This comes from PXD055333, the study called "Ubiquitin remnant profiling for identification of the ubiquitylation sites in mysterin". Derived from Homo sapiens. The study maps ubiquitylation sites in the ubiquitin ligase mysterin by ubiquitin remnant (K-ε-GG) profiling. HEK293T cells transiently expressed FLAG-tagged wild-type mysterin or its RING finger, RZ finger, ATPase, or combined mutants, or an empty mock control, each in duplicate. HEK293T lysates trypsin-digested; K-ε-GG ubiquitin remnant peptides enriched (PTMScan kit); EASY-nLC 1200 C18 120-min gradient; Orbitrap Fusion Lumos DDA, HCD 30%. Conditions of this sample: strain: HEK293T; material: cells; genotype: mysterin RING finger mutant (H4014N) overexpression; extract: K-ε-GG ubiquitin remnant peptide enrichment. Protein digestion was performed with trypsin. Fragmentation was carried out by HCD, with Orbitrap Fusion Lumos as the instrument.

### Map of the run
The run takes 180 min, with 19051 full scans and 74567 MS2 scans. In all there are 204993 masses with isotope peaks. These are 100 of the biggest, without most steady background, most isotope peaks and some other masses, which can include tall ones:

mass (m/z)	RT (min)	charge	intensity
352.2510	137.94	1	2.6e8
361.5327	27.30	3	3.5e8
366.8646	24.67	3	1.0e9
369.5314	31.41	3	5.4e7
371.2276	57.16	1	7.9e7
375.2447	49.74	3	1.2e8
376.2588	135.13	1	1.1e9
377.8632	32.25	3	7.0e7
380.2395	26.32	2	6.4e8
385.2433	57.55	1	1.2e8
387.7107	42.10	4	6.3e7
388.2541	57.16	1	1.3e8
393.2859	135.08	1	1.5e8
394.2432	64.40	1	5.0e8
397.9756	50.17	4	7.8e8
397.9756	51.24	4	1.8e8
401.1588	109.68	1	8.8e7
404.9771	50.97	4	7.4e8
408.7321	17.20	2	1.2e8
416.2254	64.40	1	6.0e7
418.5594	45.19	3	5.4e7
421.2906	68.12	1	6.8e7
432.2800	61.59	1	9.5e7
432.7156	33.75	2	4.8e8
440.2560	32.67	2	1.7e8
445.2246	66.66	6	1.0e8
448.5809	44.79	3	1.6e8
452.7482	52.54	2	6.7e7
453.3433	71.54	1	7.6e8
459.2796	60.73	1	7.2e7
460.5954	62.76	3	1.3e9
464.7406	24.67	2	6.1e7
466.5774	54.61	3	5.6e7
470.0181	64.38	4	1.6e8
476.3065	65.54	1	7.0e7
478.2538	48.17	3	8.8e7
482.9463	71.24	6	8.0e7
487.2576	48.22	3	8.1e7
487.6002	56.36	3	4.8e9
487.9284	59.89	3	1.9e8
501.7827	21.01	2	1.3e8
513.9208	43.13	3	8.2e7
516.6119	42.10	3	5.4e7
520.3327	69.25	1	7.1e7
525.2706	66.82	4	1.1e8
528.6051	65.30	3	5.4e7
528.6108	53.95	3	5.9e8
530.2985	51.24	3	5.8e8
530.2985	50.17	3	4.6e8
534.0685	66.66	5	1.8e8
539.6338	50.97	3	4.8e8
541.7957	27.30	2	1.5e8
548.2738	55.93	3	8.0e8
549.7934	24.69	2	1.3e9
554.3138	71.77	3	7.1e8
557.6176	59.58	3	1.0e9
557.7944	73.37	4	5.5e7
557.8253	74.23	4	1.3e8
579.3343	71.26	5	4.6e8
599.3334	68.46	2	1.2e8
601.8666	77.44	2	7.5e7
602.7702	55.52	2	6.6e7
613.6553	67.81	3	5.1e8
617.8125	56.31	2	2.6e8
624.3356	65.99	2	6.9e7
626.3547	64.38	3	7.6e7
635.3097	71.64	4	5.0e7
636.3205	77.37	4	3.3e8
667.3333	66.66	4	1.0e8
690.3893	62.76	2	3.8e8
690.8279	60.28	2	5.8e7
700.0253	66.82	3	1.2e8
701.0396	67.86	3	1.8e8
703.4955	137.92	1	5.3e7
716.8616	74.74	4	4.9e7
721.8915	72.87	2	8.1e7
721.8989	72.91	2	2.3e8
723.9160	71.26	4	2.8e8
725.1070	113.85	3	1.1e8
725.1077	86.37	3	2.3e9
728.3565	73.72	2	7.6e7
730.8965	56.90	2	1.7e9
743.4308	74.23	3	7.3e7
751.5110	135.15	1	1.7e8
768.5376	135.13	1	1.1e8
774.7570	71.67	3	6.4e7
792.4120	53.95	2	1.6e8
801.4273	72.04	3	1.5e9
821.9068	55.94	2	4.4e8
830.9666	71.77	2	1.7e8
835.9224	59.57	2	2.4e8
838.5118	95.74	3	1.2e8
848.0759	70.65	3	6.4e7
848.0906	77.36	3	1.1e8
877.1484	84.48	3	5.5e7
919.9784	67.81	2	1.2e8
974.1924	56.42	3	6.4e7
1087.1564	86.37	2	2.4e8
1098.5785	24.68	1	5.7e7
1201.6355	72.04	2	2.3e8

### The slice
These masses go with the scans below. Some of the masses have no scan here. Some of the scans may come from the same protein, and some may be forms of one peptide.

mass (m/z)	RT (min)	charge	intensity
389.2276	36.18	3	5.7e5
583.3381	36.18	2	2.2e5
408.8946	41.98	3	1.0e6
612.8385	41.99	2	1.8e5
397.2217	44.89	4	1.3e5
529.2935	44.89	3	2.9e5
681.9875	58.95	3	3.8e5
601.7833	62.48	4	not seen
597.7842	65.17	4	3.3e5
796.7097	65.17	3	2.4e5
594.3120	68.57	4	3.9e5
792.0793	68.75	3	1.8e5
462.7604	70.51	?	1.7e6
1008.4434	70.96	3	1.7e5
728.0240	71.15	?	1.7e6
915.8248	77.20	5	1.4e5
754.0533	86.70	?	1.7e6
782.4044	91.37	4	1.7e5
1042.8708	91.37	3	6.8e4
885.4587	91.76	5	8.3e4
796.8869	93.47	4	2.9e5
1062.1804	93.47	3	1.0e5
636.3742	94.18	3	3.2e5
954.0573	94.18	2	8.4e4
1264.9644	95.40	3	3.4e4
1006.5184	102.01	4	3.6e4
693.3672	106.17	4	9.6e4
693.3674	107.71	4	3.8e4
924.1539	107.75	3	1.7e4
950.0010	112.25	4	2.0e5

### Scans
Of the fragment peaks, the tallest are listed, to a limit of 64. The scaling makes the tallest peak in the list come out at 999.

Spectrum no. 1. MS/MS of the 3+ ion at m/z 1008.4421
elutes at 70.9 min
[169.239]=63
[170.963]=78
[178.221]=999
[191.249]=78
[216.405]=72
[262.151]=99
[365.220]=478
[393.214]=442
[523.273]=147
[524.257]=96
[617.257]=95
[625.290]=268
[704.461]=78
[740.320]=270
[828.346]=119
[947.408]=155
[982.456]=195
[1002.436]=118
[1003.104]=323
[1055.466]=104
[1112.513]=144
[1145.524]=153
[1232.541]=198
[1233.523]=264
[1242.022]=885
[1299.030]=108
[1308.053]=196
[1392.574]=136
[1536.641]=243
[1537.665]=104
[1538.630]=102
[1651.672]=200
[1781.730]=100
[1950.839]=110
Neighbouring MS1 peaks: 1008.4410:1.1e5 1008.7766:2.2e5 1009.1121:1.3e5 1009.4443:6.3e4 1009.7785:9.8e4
What each peak is: [(262.15, "y2+ +SR"), (625.29, "y5+ +FSE"), (740.32, "y6+ +D"), (982.46, "y7+ +K[GG]"), (1145.52, "y8+ +Y"), (1232.54, "y9+ +S"), (1392.57, "y10+ +C[Carbamidomethyl]"), (1536.64, "y12+ +GS"), (1651.67, "y13+ +D"), (947.41, "y15++ +LE"), (1950.84, "y16+ +G"), (1242.02, "y21++"), (1233.52, "y21-NH3++"), (1299.03, "y22-NH3++"), (393.21, "b4-NH3+"), (523.27, "b5-H2O+"), (524.26, "b5-NH3+"), (1112.51, "b11-H2O+"), (1308.05, "b23-H2O++"), (1002.44, "precursor-H2O+++")]
Assignment: QPAIMPGQSYGLEDGSC[Carbamidomethyl]SYK[GG]DFSESR
Confidence: probable, 90%

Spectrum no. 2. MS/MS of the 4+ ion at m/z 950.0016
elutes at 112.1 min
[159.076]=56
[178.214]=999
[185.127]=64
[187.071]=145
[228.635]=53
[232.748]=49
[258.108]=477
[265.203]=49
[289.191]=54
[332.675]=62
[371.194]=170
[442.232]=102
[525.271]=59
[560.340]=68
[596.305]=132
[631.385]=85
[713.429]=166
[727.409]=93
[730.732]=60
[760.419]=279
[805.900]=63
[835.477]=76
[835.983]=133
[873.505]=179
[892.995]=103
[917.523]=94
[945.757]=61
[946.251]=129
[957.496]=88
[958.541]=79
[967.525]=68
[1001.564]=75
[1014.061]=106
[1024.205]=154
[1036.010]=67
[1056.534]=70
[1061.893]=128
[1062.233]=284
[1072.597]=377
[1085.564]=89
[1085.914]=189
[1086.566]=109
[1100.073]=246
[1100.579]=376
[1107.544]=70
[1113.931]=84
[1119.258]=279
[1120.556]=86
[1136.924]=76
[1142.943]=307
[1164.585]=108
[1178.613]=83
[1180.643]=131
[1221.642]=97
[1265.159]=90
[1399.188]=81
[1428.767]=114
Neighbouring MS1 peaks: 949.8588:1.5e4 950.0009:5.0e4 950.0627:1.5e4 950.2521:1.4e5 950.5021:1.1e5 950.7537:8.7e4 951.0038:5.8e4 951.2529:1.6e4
What each peak is: [(289.19, "y3+ +AAK"), (560.34, "y6+ +SLA"), (631.39, "y7+ +A"), (760.42, "y8+ +E"), (873.51, "y9+ +L"), (1001.56, "y10+ +Q"), (1072.60, "y11+ +A"), (1428.77, "y14+ +DQI"), (835.48, "y16++ +LK"), (893.00, "y17++ +D"), (957.50, "y18++ +E"), (1014.06, "y19++ +L"), (1100.07, "y21++ +GD"), (1164.59, "y22++ +E"), (1024.21, "y28+++"), (1061.89, "y29+++ +L"), (1085.56, "y30+++ +A"), (1119.26, "y31+++ +T"), (1142.94, "y32+++ +A"), (1180.64, "y33+++ +L"), (187.07, "b2+ +DA"), (258.11, "b3+ +A"), (371.19, "b4+ +L"), (442.23, "b5+ +A"), (727.41, "b8+ +TAL"), (525.27, "b6-H2O+"), (596.31, "b7-H2O+"), (159.08, "a2+"), (945.76, "precursor-NH3++++"), (185.13, "int AL"), (835.98, "y16++ isotope"), (1062.23, "y29+++ isotope"), (1100.58, "y21++ isotope")]
Assignment: DAALATALGDK[GG]KSLEGDLEDLKDQIAQLEASLAAAK
Confidence: uncertain, 50%
Not ruled out: DAALATALGDKK[GG]SLEGDLEDLKDQIAQLEASLAAAK - uncertain, 45%
Too few site-determining ions to place the modification firmly.

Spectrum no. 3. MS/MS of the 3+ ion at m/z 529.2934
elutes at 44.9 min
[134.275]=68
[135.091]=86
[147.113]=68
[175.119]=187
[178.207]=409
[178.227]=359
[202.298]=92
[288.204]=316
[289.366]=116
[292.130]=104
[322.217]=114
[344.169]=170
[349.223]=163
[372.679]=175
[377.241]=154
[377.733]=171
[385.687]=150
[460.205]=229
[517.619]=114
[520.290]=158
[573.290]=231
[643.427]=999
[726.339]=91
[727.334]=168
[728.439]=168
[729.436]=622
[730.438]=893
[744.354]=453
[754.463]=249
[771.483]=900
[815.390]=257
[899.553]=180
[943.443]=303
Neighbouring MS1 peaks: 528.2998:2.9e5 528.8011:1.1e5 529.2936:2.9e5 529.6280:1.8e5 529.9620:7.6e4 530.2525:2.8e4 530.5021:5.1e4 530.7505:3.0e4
What each peak is: [(175.12, "y1+ +R"), (288.20, "y2+ +L"), (643.43, "y4+ +IK[GG]"), (322.22, "y4++"), (771.48, "y5+ +Q"), (899.55, "y7+ +GA"), (460.21, "b4+"), (573.29, "b5+ +L"), (344.17, "b6++ +N"), (744.35, "b7+ +G"), (372.68, "b7++"), (815.39, "b8+ +A"), (943.44, "b9+ +Q"), (754.46, "y5-NH3+"), (377.73, "y5-NH3++"), (726.34, "b7-H2O+"), (727.33, "b7-NH3+")]
Assignment: KESDLNGAQIK[GG]LR
Confidence: secure, 99%

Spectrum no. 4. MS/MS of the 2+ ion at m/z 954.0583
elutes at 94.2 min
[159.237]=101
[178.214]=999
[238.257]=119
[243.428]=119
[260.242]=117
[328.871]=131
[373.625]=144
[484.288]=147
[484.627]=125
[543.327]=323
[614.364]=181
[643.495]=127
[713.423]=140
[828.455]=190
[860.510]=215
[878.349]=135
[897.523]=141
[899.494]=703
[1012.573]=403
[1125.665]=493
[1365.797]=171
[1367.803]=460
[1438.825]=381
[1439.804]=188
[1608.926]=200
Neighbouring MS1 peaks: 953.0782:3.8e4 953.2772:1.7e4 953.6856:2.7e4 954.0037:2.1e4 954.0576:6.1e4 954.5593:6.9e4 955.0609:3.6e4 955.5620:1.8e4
What each peak is: [(543.33, "y5+"), (614.36, "y6+ +A"), (713.42, "y7+ +V"), (828.46, "y8+ +D"), (899.49, "y9+ +A"), (1012.57, "y10+ +I"), (1125.67, "y11+ +L"), (1367.80, "y12+ +K[GG]"), (1438.83, "y13+ +A"), (1608.93, "y15+ +GL"), (484.29, "int GLAK[GG]")]
Assignment: GIQGLAK[GG]LIADVAPSAIR
Confidence: secure, 99%

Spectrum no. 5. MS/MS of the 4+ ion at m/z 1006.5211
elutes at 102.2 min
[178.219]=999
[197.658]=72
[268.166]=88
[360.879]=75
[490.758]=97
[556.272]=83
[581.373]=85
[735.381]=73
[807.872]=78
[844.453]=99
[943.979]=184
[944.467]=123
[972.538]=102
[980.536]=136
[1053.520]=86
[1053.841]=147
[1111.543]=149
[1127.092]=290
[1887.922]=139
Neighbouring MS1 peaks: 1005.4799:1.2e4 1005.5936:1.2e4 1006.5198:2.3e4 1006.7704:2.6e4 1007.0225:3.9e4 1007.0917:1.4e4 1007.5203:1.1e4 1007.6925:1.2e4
What each peak is: [(844.45, "y7+"), (943.98, "y16++"), (1127.09, "y20++"), (490.76, "b9++"), (1111.54, "b10+ +M"), (556.27, "b10++"), (735.38, "b14++"), (268.17, "int PAV")]
Assignment: THLSEEVLAMLSASSTLPAVVPAGC[Carbamidomethyl]SSK[GG]IQPLDVC[Carbamidomethyl]IK
Confidence: uncertain, 60%

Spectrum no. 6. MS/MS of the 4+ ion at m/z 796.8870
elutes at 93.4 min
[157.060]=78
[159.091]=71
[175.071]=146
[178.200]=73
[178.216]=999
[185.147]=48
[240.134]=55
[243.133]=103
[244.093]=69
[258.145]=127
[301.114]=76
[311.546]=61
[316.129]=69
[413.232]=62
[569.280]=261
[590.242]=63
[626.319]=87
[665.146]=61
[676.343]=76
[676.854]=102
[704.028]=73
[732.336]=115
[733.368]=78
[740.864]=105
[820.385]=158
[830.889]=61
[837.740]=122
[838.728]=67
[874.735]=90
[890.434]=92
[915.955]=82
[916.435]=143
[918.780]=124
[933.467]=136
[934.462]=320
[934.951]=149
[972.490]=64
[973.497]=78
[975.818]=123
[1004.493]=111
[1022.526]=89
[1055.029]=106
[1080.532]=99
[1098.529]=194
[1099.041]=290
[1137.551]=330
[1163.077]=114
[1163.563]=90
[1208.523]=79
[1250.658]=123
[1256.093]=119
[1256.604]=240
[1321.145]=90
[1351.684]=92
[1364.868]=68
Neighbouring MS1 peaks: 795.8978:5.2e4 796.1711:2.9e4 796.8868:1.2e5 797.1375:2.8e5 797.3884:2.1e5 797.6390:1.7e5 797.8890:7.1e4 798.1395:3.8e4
What each peak is: [(569.28, "y4+"), (820.39, "y6+ +NH"), (933.47, "y7+ +L"), (1080.53, "y8+ +F"), (1137.55, "y9+ +G"), (1250.66, "y10+ +L"), (1351.68, "y11+ +T"), (676.34, "y11++"), (740.86, "y12++ +E"), (890.43, "y15++ +DAL"), (1055.03, "y17++ +K[GG]S"), (1098.53, "y18++ +S"), (1163.08, "y19++ +E"), (1256.09, "y20++ +W"), (837.74, "y20+++"), (175.07, "b2+ +SS"), (916.44, "y7-NH3+"), (157.06, "b2-H2O+"), (244.09, "b3-H2O+"), (301.11, "b4-H2O+"), (240.13, "int SGL-H2O"), (258.15, "int SGL"), (159.09, "imm W"), (1256.60, "y20++ isotope")]
Assignment: SSSGLLEWESK[GG]SDALETLGFLNHYQMK
Confidence: secure, 99%

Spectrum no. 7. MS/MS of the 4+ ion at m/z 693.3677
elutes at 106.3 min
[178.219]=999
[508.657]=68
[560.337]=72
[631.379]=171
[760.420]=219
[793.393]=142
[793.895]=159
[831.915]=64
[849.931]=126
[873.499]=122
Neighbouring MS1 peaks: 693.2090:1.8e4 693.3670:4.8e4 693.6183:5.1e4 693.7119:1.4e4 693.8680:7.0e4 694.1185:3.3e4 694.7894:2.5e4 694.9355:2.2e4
What each peak is: [(560.34, "y6+"), (631.38, "y7+ +A"), (760.42, "y8+ +E"), (873.50, "y9+ +L"), (793.39, "b13++"), (849.93, "b14++ +I"), (793.90, "b13++ isotope")]
Assignment: KSLEGDLEDLK[GG]DQIAQLEASLAAAK
Confidence: uncertain, 50%
Not ruled out: K[GG]SLEGDLEDLKDQIAQLEASLAAAK - uncertain, 40%
Too few site-determining ions to place the modification firmly.

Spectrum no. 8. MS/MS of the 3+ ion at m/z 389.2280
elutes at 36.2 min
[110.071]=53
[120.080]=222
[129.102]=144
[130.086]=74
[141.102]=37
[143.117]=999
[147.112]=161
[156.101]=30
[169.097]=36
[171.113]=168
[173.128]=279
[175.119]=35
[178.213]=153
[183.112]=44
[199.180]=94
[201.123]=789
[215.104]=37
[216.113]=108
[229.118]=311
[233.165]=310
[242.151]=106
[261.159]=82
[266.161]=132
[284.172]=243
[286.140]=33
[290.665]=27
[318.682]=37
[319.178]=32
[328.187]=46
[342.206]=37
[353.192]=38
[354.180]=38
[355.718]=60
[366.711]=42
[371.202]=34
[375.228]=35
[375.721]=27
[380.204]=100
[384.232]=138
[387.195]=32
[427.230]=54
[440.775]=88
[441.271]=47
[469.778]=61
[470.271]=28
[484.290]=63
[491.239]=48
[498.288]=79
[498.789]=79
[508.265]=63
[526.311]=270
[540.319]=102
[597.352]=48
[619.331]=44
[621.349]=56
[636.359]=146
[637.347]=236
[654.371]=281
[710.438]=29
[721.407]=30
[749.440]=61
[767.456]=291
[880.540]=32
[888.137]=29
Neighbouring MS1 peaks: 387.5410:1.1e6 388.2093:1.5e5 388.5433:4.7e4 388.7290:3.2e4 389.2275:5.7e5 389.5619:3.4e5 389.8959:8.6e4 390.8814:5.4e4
What each peak is: [(147.11, "y1+ +K"), (284.17, "y2+ +H"), (526.31, "y3+ +K[GG]"), (654.37, "y4+ +Q"), (767.46, "y5+ +I"), (384.23, "y5++"), (880.54, "y6+ +L"), (440.78, "y6++"), (498.29, "y7++ +D"), (171.11, "b2+ +AV"), (286.14, "b3+ +D"), (129.10, "y1-H2O+"), (130.09, "y1-NH3+"), (266.16, "y2-H2O+"), (636.36, "y4-H2O+"), (637.35, "y4-NH3+"), (319.18, "y4-NH3++"), (375.72, "y5-NH3++"), (143.12, "a2+"), (201.12, "int DL-CO"), (215.10, "int VD"), (229.12, "int DL"), (242.15, "int IQ"), (328.19, "int VDL"), (342.21, "int DLI"), (380.20, "int K[GG]H"), (441.27, "int VDLI"), (484.29, "int IQK[GG]"), (508.27, "int QK[GG]H"), (621.35, "int IQK[GG]H"), (110.07, "imm H"), (498.79, "y7++ isotope")]
Assignment: AVDLIQK[GG]HK
Confidence: secure, 99%

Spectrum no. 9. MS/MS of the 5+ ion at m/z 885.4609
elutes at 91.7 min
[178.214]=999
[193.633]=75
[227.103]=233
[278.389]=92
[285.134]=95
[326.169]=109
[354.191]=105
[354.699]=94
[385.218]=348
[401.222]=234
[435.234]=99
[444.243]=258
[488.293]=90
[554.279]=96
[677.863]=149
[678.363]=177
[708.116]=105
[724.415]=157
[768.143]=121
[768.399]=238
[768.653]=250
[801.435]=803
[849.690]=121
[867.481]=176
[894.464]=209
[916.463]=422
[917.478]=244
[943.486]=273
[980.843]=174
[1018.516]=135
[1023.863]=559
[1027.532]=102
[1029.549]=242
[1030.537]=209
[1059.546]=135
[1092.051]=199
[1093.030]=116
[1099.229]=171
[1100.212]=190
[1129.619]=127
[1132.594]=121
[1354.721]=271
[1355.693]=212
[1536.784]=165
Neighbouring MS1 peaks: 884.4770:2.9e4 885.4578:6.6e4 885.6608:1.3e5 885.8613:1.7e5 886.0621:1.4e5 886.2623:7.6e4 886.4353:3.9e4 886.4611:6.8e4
What each peak is: [(801.44, "y7+"), (401.22, "y7++"), (916.46, "y8+ +D"), (1029.55, "y9+ +L"), (1354.72, "y12+ +PEV"), (677.86, "y12++"), (385.22, "b3+ +RLD"), (724.42, "b6+ +PNK"), (444.24, "b7++ +Y"), (980.84, "b23+++"), (1023.86, "b24+++ +E"), (1099.23, "b26+++ +PE"), (354.19, "b6-NH3++"), (435.23, "b7-H2O++"), (227.10, "int PE"), (678.36, "y12++ isotope")]
Assignment: RLDPNKYPVPENWLHK[GG]EAHQLFLEPEVLDPESVELK
Confidence: probable, 90%

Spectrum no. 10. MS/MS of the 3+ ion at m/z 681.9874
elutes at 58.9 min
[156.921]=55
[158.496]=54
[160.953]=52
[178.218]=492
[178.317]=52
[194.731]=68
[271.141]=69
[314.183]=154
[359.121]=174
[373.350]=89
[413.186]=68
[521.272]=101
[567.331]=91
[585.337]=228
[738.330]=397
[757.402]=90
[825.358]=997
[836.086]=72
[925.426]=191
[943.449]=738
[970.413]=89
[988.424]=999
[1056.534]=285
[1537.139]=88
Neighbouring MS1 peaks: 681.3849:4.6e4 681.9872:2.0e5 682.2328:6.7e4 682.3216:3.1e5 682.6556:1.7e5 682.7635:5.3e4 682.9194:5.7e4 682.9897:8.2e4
What each peak is: [(521.27, "y4+"), (738.33, "y6+ +GC[Carbamidomethyl]"), (825.36, "y7+ +S"), (413.19, "y7++"), (988.42, "y8+ +Y"), (314.18, "b2+ +AK[GG]"), (585.34, "b5+ +ASL"), (943.45, "b9+"), (1056.53, "b10+ +I"), (970.41, "y8-H2O+"), (567.33, "b5-H2O+"), (359.12, "int N[Deamidated]GAD")]
Assignment: AK[GG]ASLN[Deamidated]GADIYSGC[Carbamidomethyl]C[Carbamidomethyl]TLK
Confidence: probable, 90%

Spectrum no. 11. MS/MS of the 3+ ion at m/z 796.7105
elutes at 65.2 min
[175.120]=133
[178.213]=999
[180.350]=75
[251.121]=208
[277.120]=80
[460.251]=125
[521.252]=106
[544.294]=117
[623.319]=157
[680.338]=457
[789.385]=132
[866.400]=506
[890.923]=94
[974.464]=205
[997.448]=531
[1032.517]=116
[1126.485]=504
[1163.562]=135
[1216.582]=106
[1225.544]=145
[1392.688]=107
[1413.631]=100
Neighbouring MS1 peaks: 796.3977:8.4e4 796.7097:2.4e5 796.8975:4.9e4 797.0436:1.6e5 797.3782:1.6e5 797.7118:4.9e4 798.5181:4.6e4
What each peak is: [(175.12, "y1+ +R"), (460.25, "y4+ +AVD"), (623.32, "y5+ +Y"), (680.34, "y6+ +G"), (866.40, "y8+ +AD"), (997.45, "y9+ +M"), (1126.49, "y10+ +E"), (1225.54, "y11+ +V"), (890.92, "y17++"), (521.25, "b3+ +FMK[GG]"), (1032.52, "b9+"), (1163.56, "b10+ +M"), (251.12, "a2+")]
Assignment: FMK[GG]SKPGAAMVEMADGYAVDR
Confidence: probable, 90%
Not ruled out: FMKSK[GG]PGAAMVEMADGYAVDR - outside chance, 5%
Too few site-determining ions to place the modification firmly.

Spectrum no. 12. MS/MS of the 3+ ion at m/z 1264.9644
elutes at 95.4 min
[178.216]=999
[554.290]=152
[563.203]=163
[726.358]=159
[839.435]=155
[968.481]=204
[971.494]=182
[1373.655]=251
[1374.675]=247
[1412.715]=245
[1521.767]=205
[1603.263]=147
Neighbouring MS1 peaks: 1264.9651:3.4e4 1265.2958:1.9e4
What each peak is: [(971.49, "y8+"), (1373.66, "y11+ +WSE"), (726.36, "b6+"), (839.44, "b7+ +L"), (968.48, "b8+ +E"), (1521.77, "b13+")]
Assignment: EAHQLFLEPEVLDPESVELK[GG]WSEPNEEELIK with an M+2 precursor
Confidence: uncertain, 60%

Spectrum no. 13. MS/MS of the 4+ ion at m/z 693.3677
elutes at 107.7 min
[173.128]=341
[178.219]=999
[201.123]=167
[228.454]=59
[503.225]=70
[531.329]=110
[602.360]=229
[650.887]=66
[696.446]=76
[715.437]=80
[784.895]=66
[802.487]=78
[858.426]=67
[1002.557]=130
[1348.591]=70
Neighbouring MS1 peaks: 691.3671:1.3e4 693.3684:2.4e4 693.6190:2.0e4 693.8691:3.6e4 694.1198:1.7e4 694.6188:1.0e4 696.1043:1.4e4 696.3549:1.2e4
What each peak is: [(531.33, "y4+"), (602.36, "y5+ +A"), (715.44, "y6+ +L"), (802.49, "y7+ +S"), (1002.56, "y9+ +EA"), (201.12, "b2+ +SL"), (173.13, "a2+")]
Assignment: SLEGDLEDLKDQIAQLEASLAAAK[GG]K
Confidence: probable, 85%

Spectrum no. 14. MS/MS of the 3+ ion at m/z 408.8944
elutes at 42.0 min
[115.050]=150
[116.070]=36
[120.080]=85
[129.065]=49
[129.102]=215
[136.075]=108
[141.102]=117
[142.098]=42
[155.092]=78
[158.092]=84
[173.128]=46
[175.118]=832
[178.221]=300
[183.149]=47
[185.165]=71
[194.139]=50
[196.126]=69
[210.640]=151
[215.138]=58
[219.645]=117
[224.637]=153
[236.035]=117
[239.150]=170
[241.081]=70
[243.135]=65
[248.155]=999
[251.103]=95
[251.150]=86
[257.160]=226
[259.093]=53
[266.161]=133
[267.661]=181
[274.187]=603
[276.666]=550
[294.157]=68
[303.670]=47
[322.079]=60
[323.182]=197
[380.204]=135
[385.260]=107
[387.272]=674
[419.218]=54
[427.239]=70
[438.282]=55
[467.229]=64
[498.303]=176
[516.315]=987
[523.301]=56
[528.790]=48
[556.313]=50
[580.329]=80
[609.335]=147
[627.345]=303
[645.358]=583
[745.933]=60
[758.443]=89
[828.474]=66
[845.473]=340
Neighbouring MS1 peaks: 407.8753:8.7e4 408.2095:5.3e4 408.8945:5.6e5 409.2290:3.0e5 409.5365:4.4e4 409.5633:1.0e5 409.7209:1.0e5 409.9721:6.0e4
What each peak is: [(175.12, "y1+ +R"), (274.19, "y2+ +V"), (387.27, "y3+ +I"), (194.14, "y3++"), (516.32, "y4+ +E"), (645.36, "y5+ +E"), (323.18, "y5++"), (758.44, "y6+ +I"), (845.47, "y7+ +S"), (380.20, "b2+ +HK[GG]"), (158.09, "y1-NH3+"), (257.16, "y2-NH3+"), (498.30, "y4-H2O+"), (627.35, "y5-H2O+"), (215.14, "int IE-CO"), (241.08, "int EE-H2O"), (243.14, "int IE"), (259.09, "int EE")]
Assignment: HK[GG]SIEEIVR
Confidence: secure, 99%

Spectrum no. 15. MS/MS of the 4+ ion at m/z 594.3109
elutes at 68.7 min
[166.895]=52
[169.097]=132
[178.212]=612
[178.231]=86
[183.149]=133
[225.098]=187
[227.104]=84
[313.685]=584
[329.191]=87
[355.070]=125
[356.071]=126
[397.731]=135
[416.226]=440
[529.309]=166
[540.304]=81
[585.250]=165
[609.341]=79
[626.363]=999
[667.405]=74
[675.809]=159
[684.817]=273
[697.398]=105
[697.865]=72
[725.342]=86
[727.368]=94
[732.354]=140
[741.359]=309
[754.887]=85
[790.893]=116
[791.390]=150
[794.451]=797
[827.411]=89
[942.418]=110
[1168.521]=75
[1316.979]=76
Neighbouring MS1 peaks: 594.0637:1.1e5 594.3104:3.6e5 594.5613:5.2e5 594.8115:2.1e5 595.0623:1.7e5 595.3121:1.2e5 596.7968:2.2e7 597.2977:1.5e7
What each peak is: [(329.19, "y3+ +GPR"), (416.23, "y4+ +S"), (529.31, "y5+ +L"), (626.36, "y6+ +P"), (313.69, "y6++"), (697.40, "y7+ +A"), (794.45, "y8+ +P"), (397.73, "y8++"), (225.10, "b2+ +SH"), (585.25, "b5+ +C[Carbamidomethyl]TV"), (942.42, "b7+ +K[GG]D"), (1168.52, "b9+ +PE"), (684.82, "b11++ +SL"), (741.36, "b12++ +L"), (790.89, "b13++ +V"), (609.34, "y6-NH3+"), (675.81, "b11-H2O++"), (732.35, "b12-H2O++"), (169.10, "int PA"), (227.10, "int PE"), (540.30, "int PESLL"), (791.39, "b13++ isotope")]
Assignment: SHC[Carbamidomethyl]TVK[GG]DPESLLVPAPLSGPR
Confidence: secure, 99%

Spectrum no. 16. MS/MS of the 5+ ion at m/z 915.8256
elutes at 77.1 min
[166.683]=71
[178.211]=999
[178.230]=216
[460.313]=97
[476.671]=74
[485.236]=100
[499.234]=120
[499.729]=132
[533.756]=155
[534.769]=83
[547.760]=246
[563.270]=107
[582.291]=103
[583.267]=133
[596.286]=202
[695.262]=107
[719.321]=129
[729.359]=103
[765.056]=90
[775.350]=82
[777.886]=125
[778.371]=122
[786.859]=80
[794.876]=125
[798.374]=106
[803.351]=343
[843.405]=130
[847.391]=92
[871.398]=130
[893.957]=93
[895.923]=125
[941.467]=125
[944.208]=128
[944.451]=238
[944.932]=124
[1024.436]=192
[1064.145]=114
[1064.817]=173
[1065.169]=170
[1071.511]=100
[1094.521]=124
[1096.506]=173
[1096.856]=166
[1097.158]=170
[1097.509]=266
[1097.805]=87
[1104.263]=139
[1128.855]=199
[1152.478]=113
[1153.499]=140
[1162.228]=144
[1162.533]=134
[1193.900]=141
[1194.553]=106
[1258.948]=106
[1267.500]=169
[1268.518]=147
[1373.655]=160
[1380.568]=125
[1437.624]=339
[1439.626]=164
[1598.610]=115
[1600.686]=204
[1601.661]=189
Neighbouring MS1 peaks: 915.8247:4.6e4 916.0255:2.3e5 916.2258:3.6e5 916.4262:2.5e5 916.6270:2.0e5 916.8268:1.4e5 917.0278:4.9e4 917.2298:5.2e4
What each peak is: [(695.26, "y5+"), (1024.44, "y7+ +SK[GG]"), (1152.48, "y8+ +Q"), (1267.50, "y9+ +D"), (1437.62, "y11+ +GL"), (719.32, "y11++"), (1600.69, "y12+ +Y"), (1064.15, "y27+++"), (1096.51, "y28+++ +P"), (1128.86, "y29+++ +P"), (803.35, "b7+"), (499.23, "b9++ +PP"), (1094.52, "b10+ +P"), (547.76, "b10++"), (596.29, "b11++ +P"), (1162.53, "y19-H2O++"), (775.35, "a7+"), (583.27, "int PQYGH")]
Assignment: YGPQYGHPPPPPPPPEYGPHADSPVLMVYGLDQSK[GG]MNC[Carbamidomethyl]DR
Confidence: probable, 90%

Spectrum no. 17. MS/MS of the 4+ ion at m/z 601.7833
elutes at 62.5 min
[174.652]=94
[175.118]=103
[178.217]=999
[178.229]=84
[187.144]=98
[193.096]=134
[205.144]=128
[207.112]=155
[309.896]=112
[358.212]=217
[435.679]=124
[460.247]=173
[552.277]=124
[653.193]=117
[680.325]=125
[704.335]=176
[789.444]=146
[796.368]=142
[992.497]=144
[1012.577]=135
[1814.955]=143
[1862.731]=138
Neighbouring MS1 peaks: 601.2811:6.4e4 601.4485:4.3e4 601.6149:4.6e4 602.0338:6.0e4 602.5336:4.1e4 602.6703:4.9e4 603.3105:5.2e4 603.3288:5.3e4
What each peak is: [(175.12, "y1+ +R"), (460.25, "y4+ +AVD"), (680.33, "y6+ +GY"), (704.34, "b12++"), (796.37, "b14-H2O++")]
Assignment: FMK[GG]SKPGAAM[Oxidation]VEMADGYAVDR
Confidence: outside chance, 20%
Not ruled out: FM[Oxidation]K[GG]SKPGAAMVEMADGYAVDR - outside chance, 15%; FM[Oxidation]KSK[GG]PGAAMVEMADGYAVDR - outside chance, 15%; FMK[GG]SKPGAAMVEM[Oxidation]ADGYAVDR - outside chance, 10%
Too few site-determining ions to place the modification firmly.

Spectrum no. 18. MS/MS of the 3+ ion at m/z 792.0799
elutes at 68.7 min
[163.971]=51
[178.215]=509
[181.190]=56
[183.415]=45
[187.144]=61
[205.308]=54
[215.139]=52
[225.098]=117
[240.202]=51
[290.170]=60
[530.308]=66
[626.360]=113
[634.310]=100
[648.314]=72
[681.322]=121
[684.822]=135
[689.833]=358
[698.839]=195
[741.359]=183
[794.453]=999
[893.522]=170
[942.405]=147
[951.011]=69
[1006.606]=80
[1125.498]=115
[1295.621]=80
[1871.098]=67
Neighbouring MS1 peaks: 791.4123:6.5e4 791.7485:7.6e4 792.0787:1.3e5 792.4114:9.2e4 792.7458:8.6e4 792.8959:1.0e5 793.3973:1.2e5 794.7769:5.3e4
Same neutral mass as scan 15, at another charge and at about the same time. Shared peaks include that scan's b2+, b7+, b11++, b12++, y6+ and y8+.
What each peak is: [(626.36, "y6+"), (794.45, "y8+ +PA"), (893.52, "y9+ +V"), (1006.61, "y10+ +L"), (225.10, "b2+ +SH"), (942.41, "b7+"), (684.82, "b11++"), (741.36, "b12++ +L")]
Assignment: SHC[Carbamidomethyl]TVK[GG]DPESLLVPAPLSGPR
Confidence: probable, 90%

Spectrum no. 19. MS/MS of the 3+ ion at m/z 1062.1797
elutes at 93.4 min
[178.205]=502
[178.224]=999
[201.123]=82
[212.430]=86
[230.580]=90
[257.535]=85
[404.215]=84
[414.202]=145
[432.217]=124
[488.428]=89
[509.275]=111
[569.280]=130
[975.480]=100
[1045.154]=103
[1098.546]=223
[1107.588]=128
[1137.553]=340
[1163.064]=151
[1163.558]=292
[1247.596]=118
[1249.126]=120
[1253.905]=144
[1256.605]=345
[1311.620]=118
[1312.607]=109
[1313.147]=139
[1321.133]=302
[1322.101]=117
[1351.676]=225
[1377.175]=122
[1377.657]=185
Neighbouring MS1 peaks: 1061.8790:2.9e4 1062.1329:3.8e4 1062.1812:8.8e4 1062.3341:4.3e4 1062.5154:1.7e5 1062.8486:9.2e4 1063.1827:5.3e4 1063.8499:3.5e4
The same neutral mass as scan 6, at another charge and at about the same time. Shared peaks include that scan's y4+, y9+, y11+, y18++ and y19++.
What each peak is: [(569.28, "y4+"), (1137.55, "y9+"), (1351.68, "y11+ +TL"), (1098.55, "y18++"), (1163.06, "y19++ +E"), (1377.18, "y22++ +LEW"), (432.22, "b5+"), (1247.60, "y20-NH3++"), (1311.62, "y21-H2O++"), (414.20, "b5-H2O+"), (404.22, "a5+"), (1163.56, "y19++ isotope")]
Assignment: SSSGLLEWESK[GG]SDALETLGFLNHYQMK
Confidence: uncertain, 60%

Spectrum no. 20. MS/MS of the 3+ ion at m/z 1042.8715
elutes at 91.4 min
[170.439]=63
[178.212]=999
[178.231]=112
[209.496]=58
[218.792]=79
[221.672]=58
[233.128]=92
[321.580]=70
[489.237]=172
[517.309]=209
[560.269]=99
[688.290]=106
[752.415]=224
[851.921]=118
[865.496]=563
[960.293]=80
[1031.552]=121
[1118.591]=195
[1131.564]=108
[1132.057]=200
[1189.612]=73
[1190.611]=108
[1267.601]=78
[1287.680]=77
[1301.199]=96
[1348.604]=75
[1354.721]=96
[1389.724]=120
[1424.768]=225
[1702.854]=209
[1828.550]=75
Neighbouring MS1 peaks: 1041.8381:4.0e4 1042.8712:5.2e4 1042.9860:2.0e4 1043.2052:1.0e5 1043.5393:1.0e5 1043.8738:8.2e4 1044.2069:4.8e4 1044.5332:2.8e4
What each peak is: [(517.31, "y4+"), (1031.55, "y9+"), (1118.59, "y10+ +S"), (1189.61, "y11+ +A"), (1389.72, "y13+ +AE"), (1702.85, "y16+ +PSE"), (851.92, "y16++"), (1131.56, "y21++"), (752.42, "b7+"), (865.50, "b8+ +I"), (1424.77, "b13+"), (489.24, "int PYLD"), (560.27, "int PYLDA"), (1132.06, "y21++ isotope"), (1190.61, "y11+ isotope")]
Assignment: HLLSLMGIPYLDAPSEAEASC[Carbamidomethyl]AALVK[GG]AGK
Confidence: probable, 85%

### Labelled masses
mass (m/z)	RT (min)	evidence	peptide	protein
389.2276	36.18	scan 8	AVDLIQK[GG]HK	FEN1
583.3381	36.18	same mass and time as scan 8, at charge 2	AVDLIQK[GG]HK	FEN1
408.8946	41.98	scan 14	HK[GG]SIEEIVR	FEN1
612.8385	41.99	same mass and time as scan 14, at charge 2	HK[GG]SIEEIVR	FEN1
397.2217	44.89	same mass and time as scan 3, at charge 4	KESDLNGAQIK[GG]LR	LMNB1
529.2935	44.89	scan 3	KESDLNGAQIK[GG]LR	LMNB1
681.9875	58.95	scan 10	AK[GG]ASLN[Deamidated]GADIYSGC[Carbamidomethyl]C[Carbamidomethyl]TLK	HNRNPL
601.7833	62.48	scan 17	FMK[GG]SKPGAAM[Oxidation]VEMADGYAVDR (only a guess)	HNRNPL, if the peptide is right
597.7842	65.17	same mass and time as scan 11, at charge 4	FMK[GG]SKPGAAMVEMADGYAVDR (site uncertain)	HNRNPL
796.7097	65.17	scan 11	FMK[GG]SKPGAAMVEMADGYAVDR (site uncertain)	HNRNPL
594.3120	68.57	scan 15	SHC[Carbamidomethyl]TVK[GG]DPESLLVPAPLSGPR	SMG8
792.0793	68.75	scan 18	SHC[Carbamidomethyl]TVK[GG]DPESLLVPAPLSGPR	SMG8
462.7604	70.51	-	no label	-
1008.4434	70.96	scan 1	QPAIMPGQSYGLEDGSC[Carbamidomethyl]SYK[GG]DFSESR	HNRNPL
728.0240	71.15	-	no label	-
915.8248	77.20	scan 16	YGPQYGHPPPPPPPPEYGPHADSPVLMVYGLDQSK[GG]MNC[Carbamidomethyl]DR	HNRNPL
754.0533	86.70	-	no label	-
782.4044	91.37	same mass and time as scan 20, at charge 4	HLLSLMGIPYLDAPSEAEASC[Carbamidomethyl]AALVK[GG]AGK	FEN1
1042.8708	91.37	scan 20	HLLSLMGIPYLDAPSEAEASC[Carbamidomethyl]AALVK[GG]AGK	FEN1
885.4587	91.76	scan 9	RLDPNKYPVPENWLHK[GG]EAHQLFLEPEVLDPESVELK	FEN1
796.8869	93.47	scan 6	SSSGLLEWESK[GG]SDALETLGFLNHYQMK	HNRNPL
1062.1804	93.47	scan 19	SSSGLLEWESK[GG]SDALETLGFLNHYQMK (uncertain)	HNRNPL, if the peptide is right
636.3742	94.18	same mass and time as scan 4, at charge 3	GIQGLAK[GG]LIADVAPSAIR	FEN1
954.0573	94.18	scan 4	GIQGLAK[GG]LIADVAPSAIR	FEN1
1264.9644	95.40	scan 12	EAHQLFLEPEVLDPESVELK[GG]WSEPNEEELIK with an M+2 precursor (uncertain)	FEN1, if the peptide is right
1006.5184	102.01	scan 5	THLSEEVLAMLSASSTLPAVVPAGC[Carbamidomethyl]SSK[GG]IQPLDVC[Carbamidomethyl]IK (uncertain)	POGZ, if the peptide is right
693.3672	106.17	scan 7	KSLEGDLEDLK[GG]DQIAQLEASLAAAK (site uncertain)	LMNB1
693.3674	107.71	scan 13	SLEGDLEDLKDQIAQLEASLAAAK[GG]K	LMNB1
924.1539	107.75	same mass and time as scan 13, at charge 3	SLEGDLEDLKDQIAQLEASLAAAK[GG]K	LMNB1
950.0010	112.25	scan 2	DAALATALGDK[GG]KSLEGDLEDLKDQIAQLEASLAAAK (site uncertain)	LMNB1

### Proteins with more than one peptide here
- Scans 1, 6, 10, 11 and 16: 5 peptides of Heterogeneous nuclear ribonucleoprotein L (HNRNPL, P14866). These scans cover residues 247-264, 359-398, 414-434, 456-481 and 542-568 of its 589 residues. Scans 17 and 19 may belong here too.
- Scans 2, 3, 7 and 13: 4 peptides of Lamin-B1 (LMNB1, P20700). These scans cover residues 124-136 and 146-182 of its 586 residues.
- Scans 4, 8, 9, 14 and 20: 5 peptides of Flap endonuclease 1 (FEN1, P39748). These scans cover residues 2-19, 143-171 and 246-297 of its 380 residues. Scan 12 may belong here too.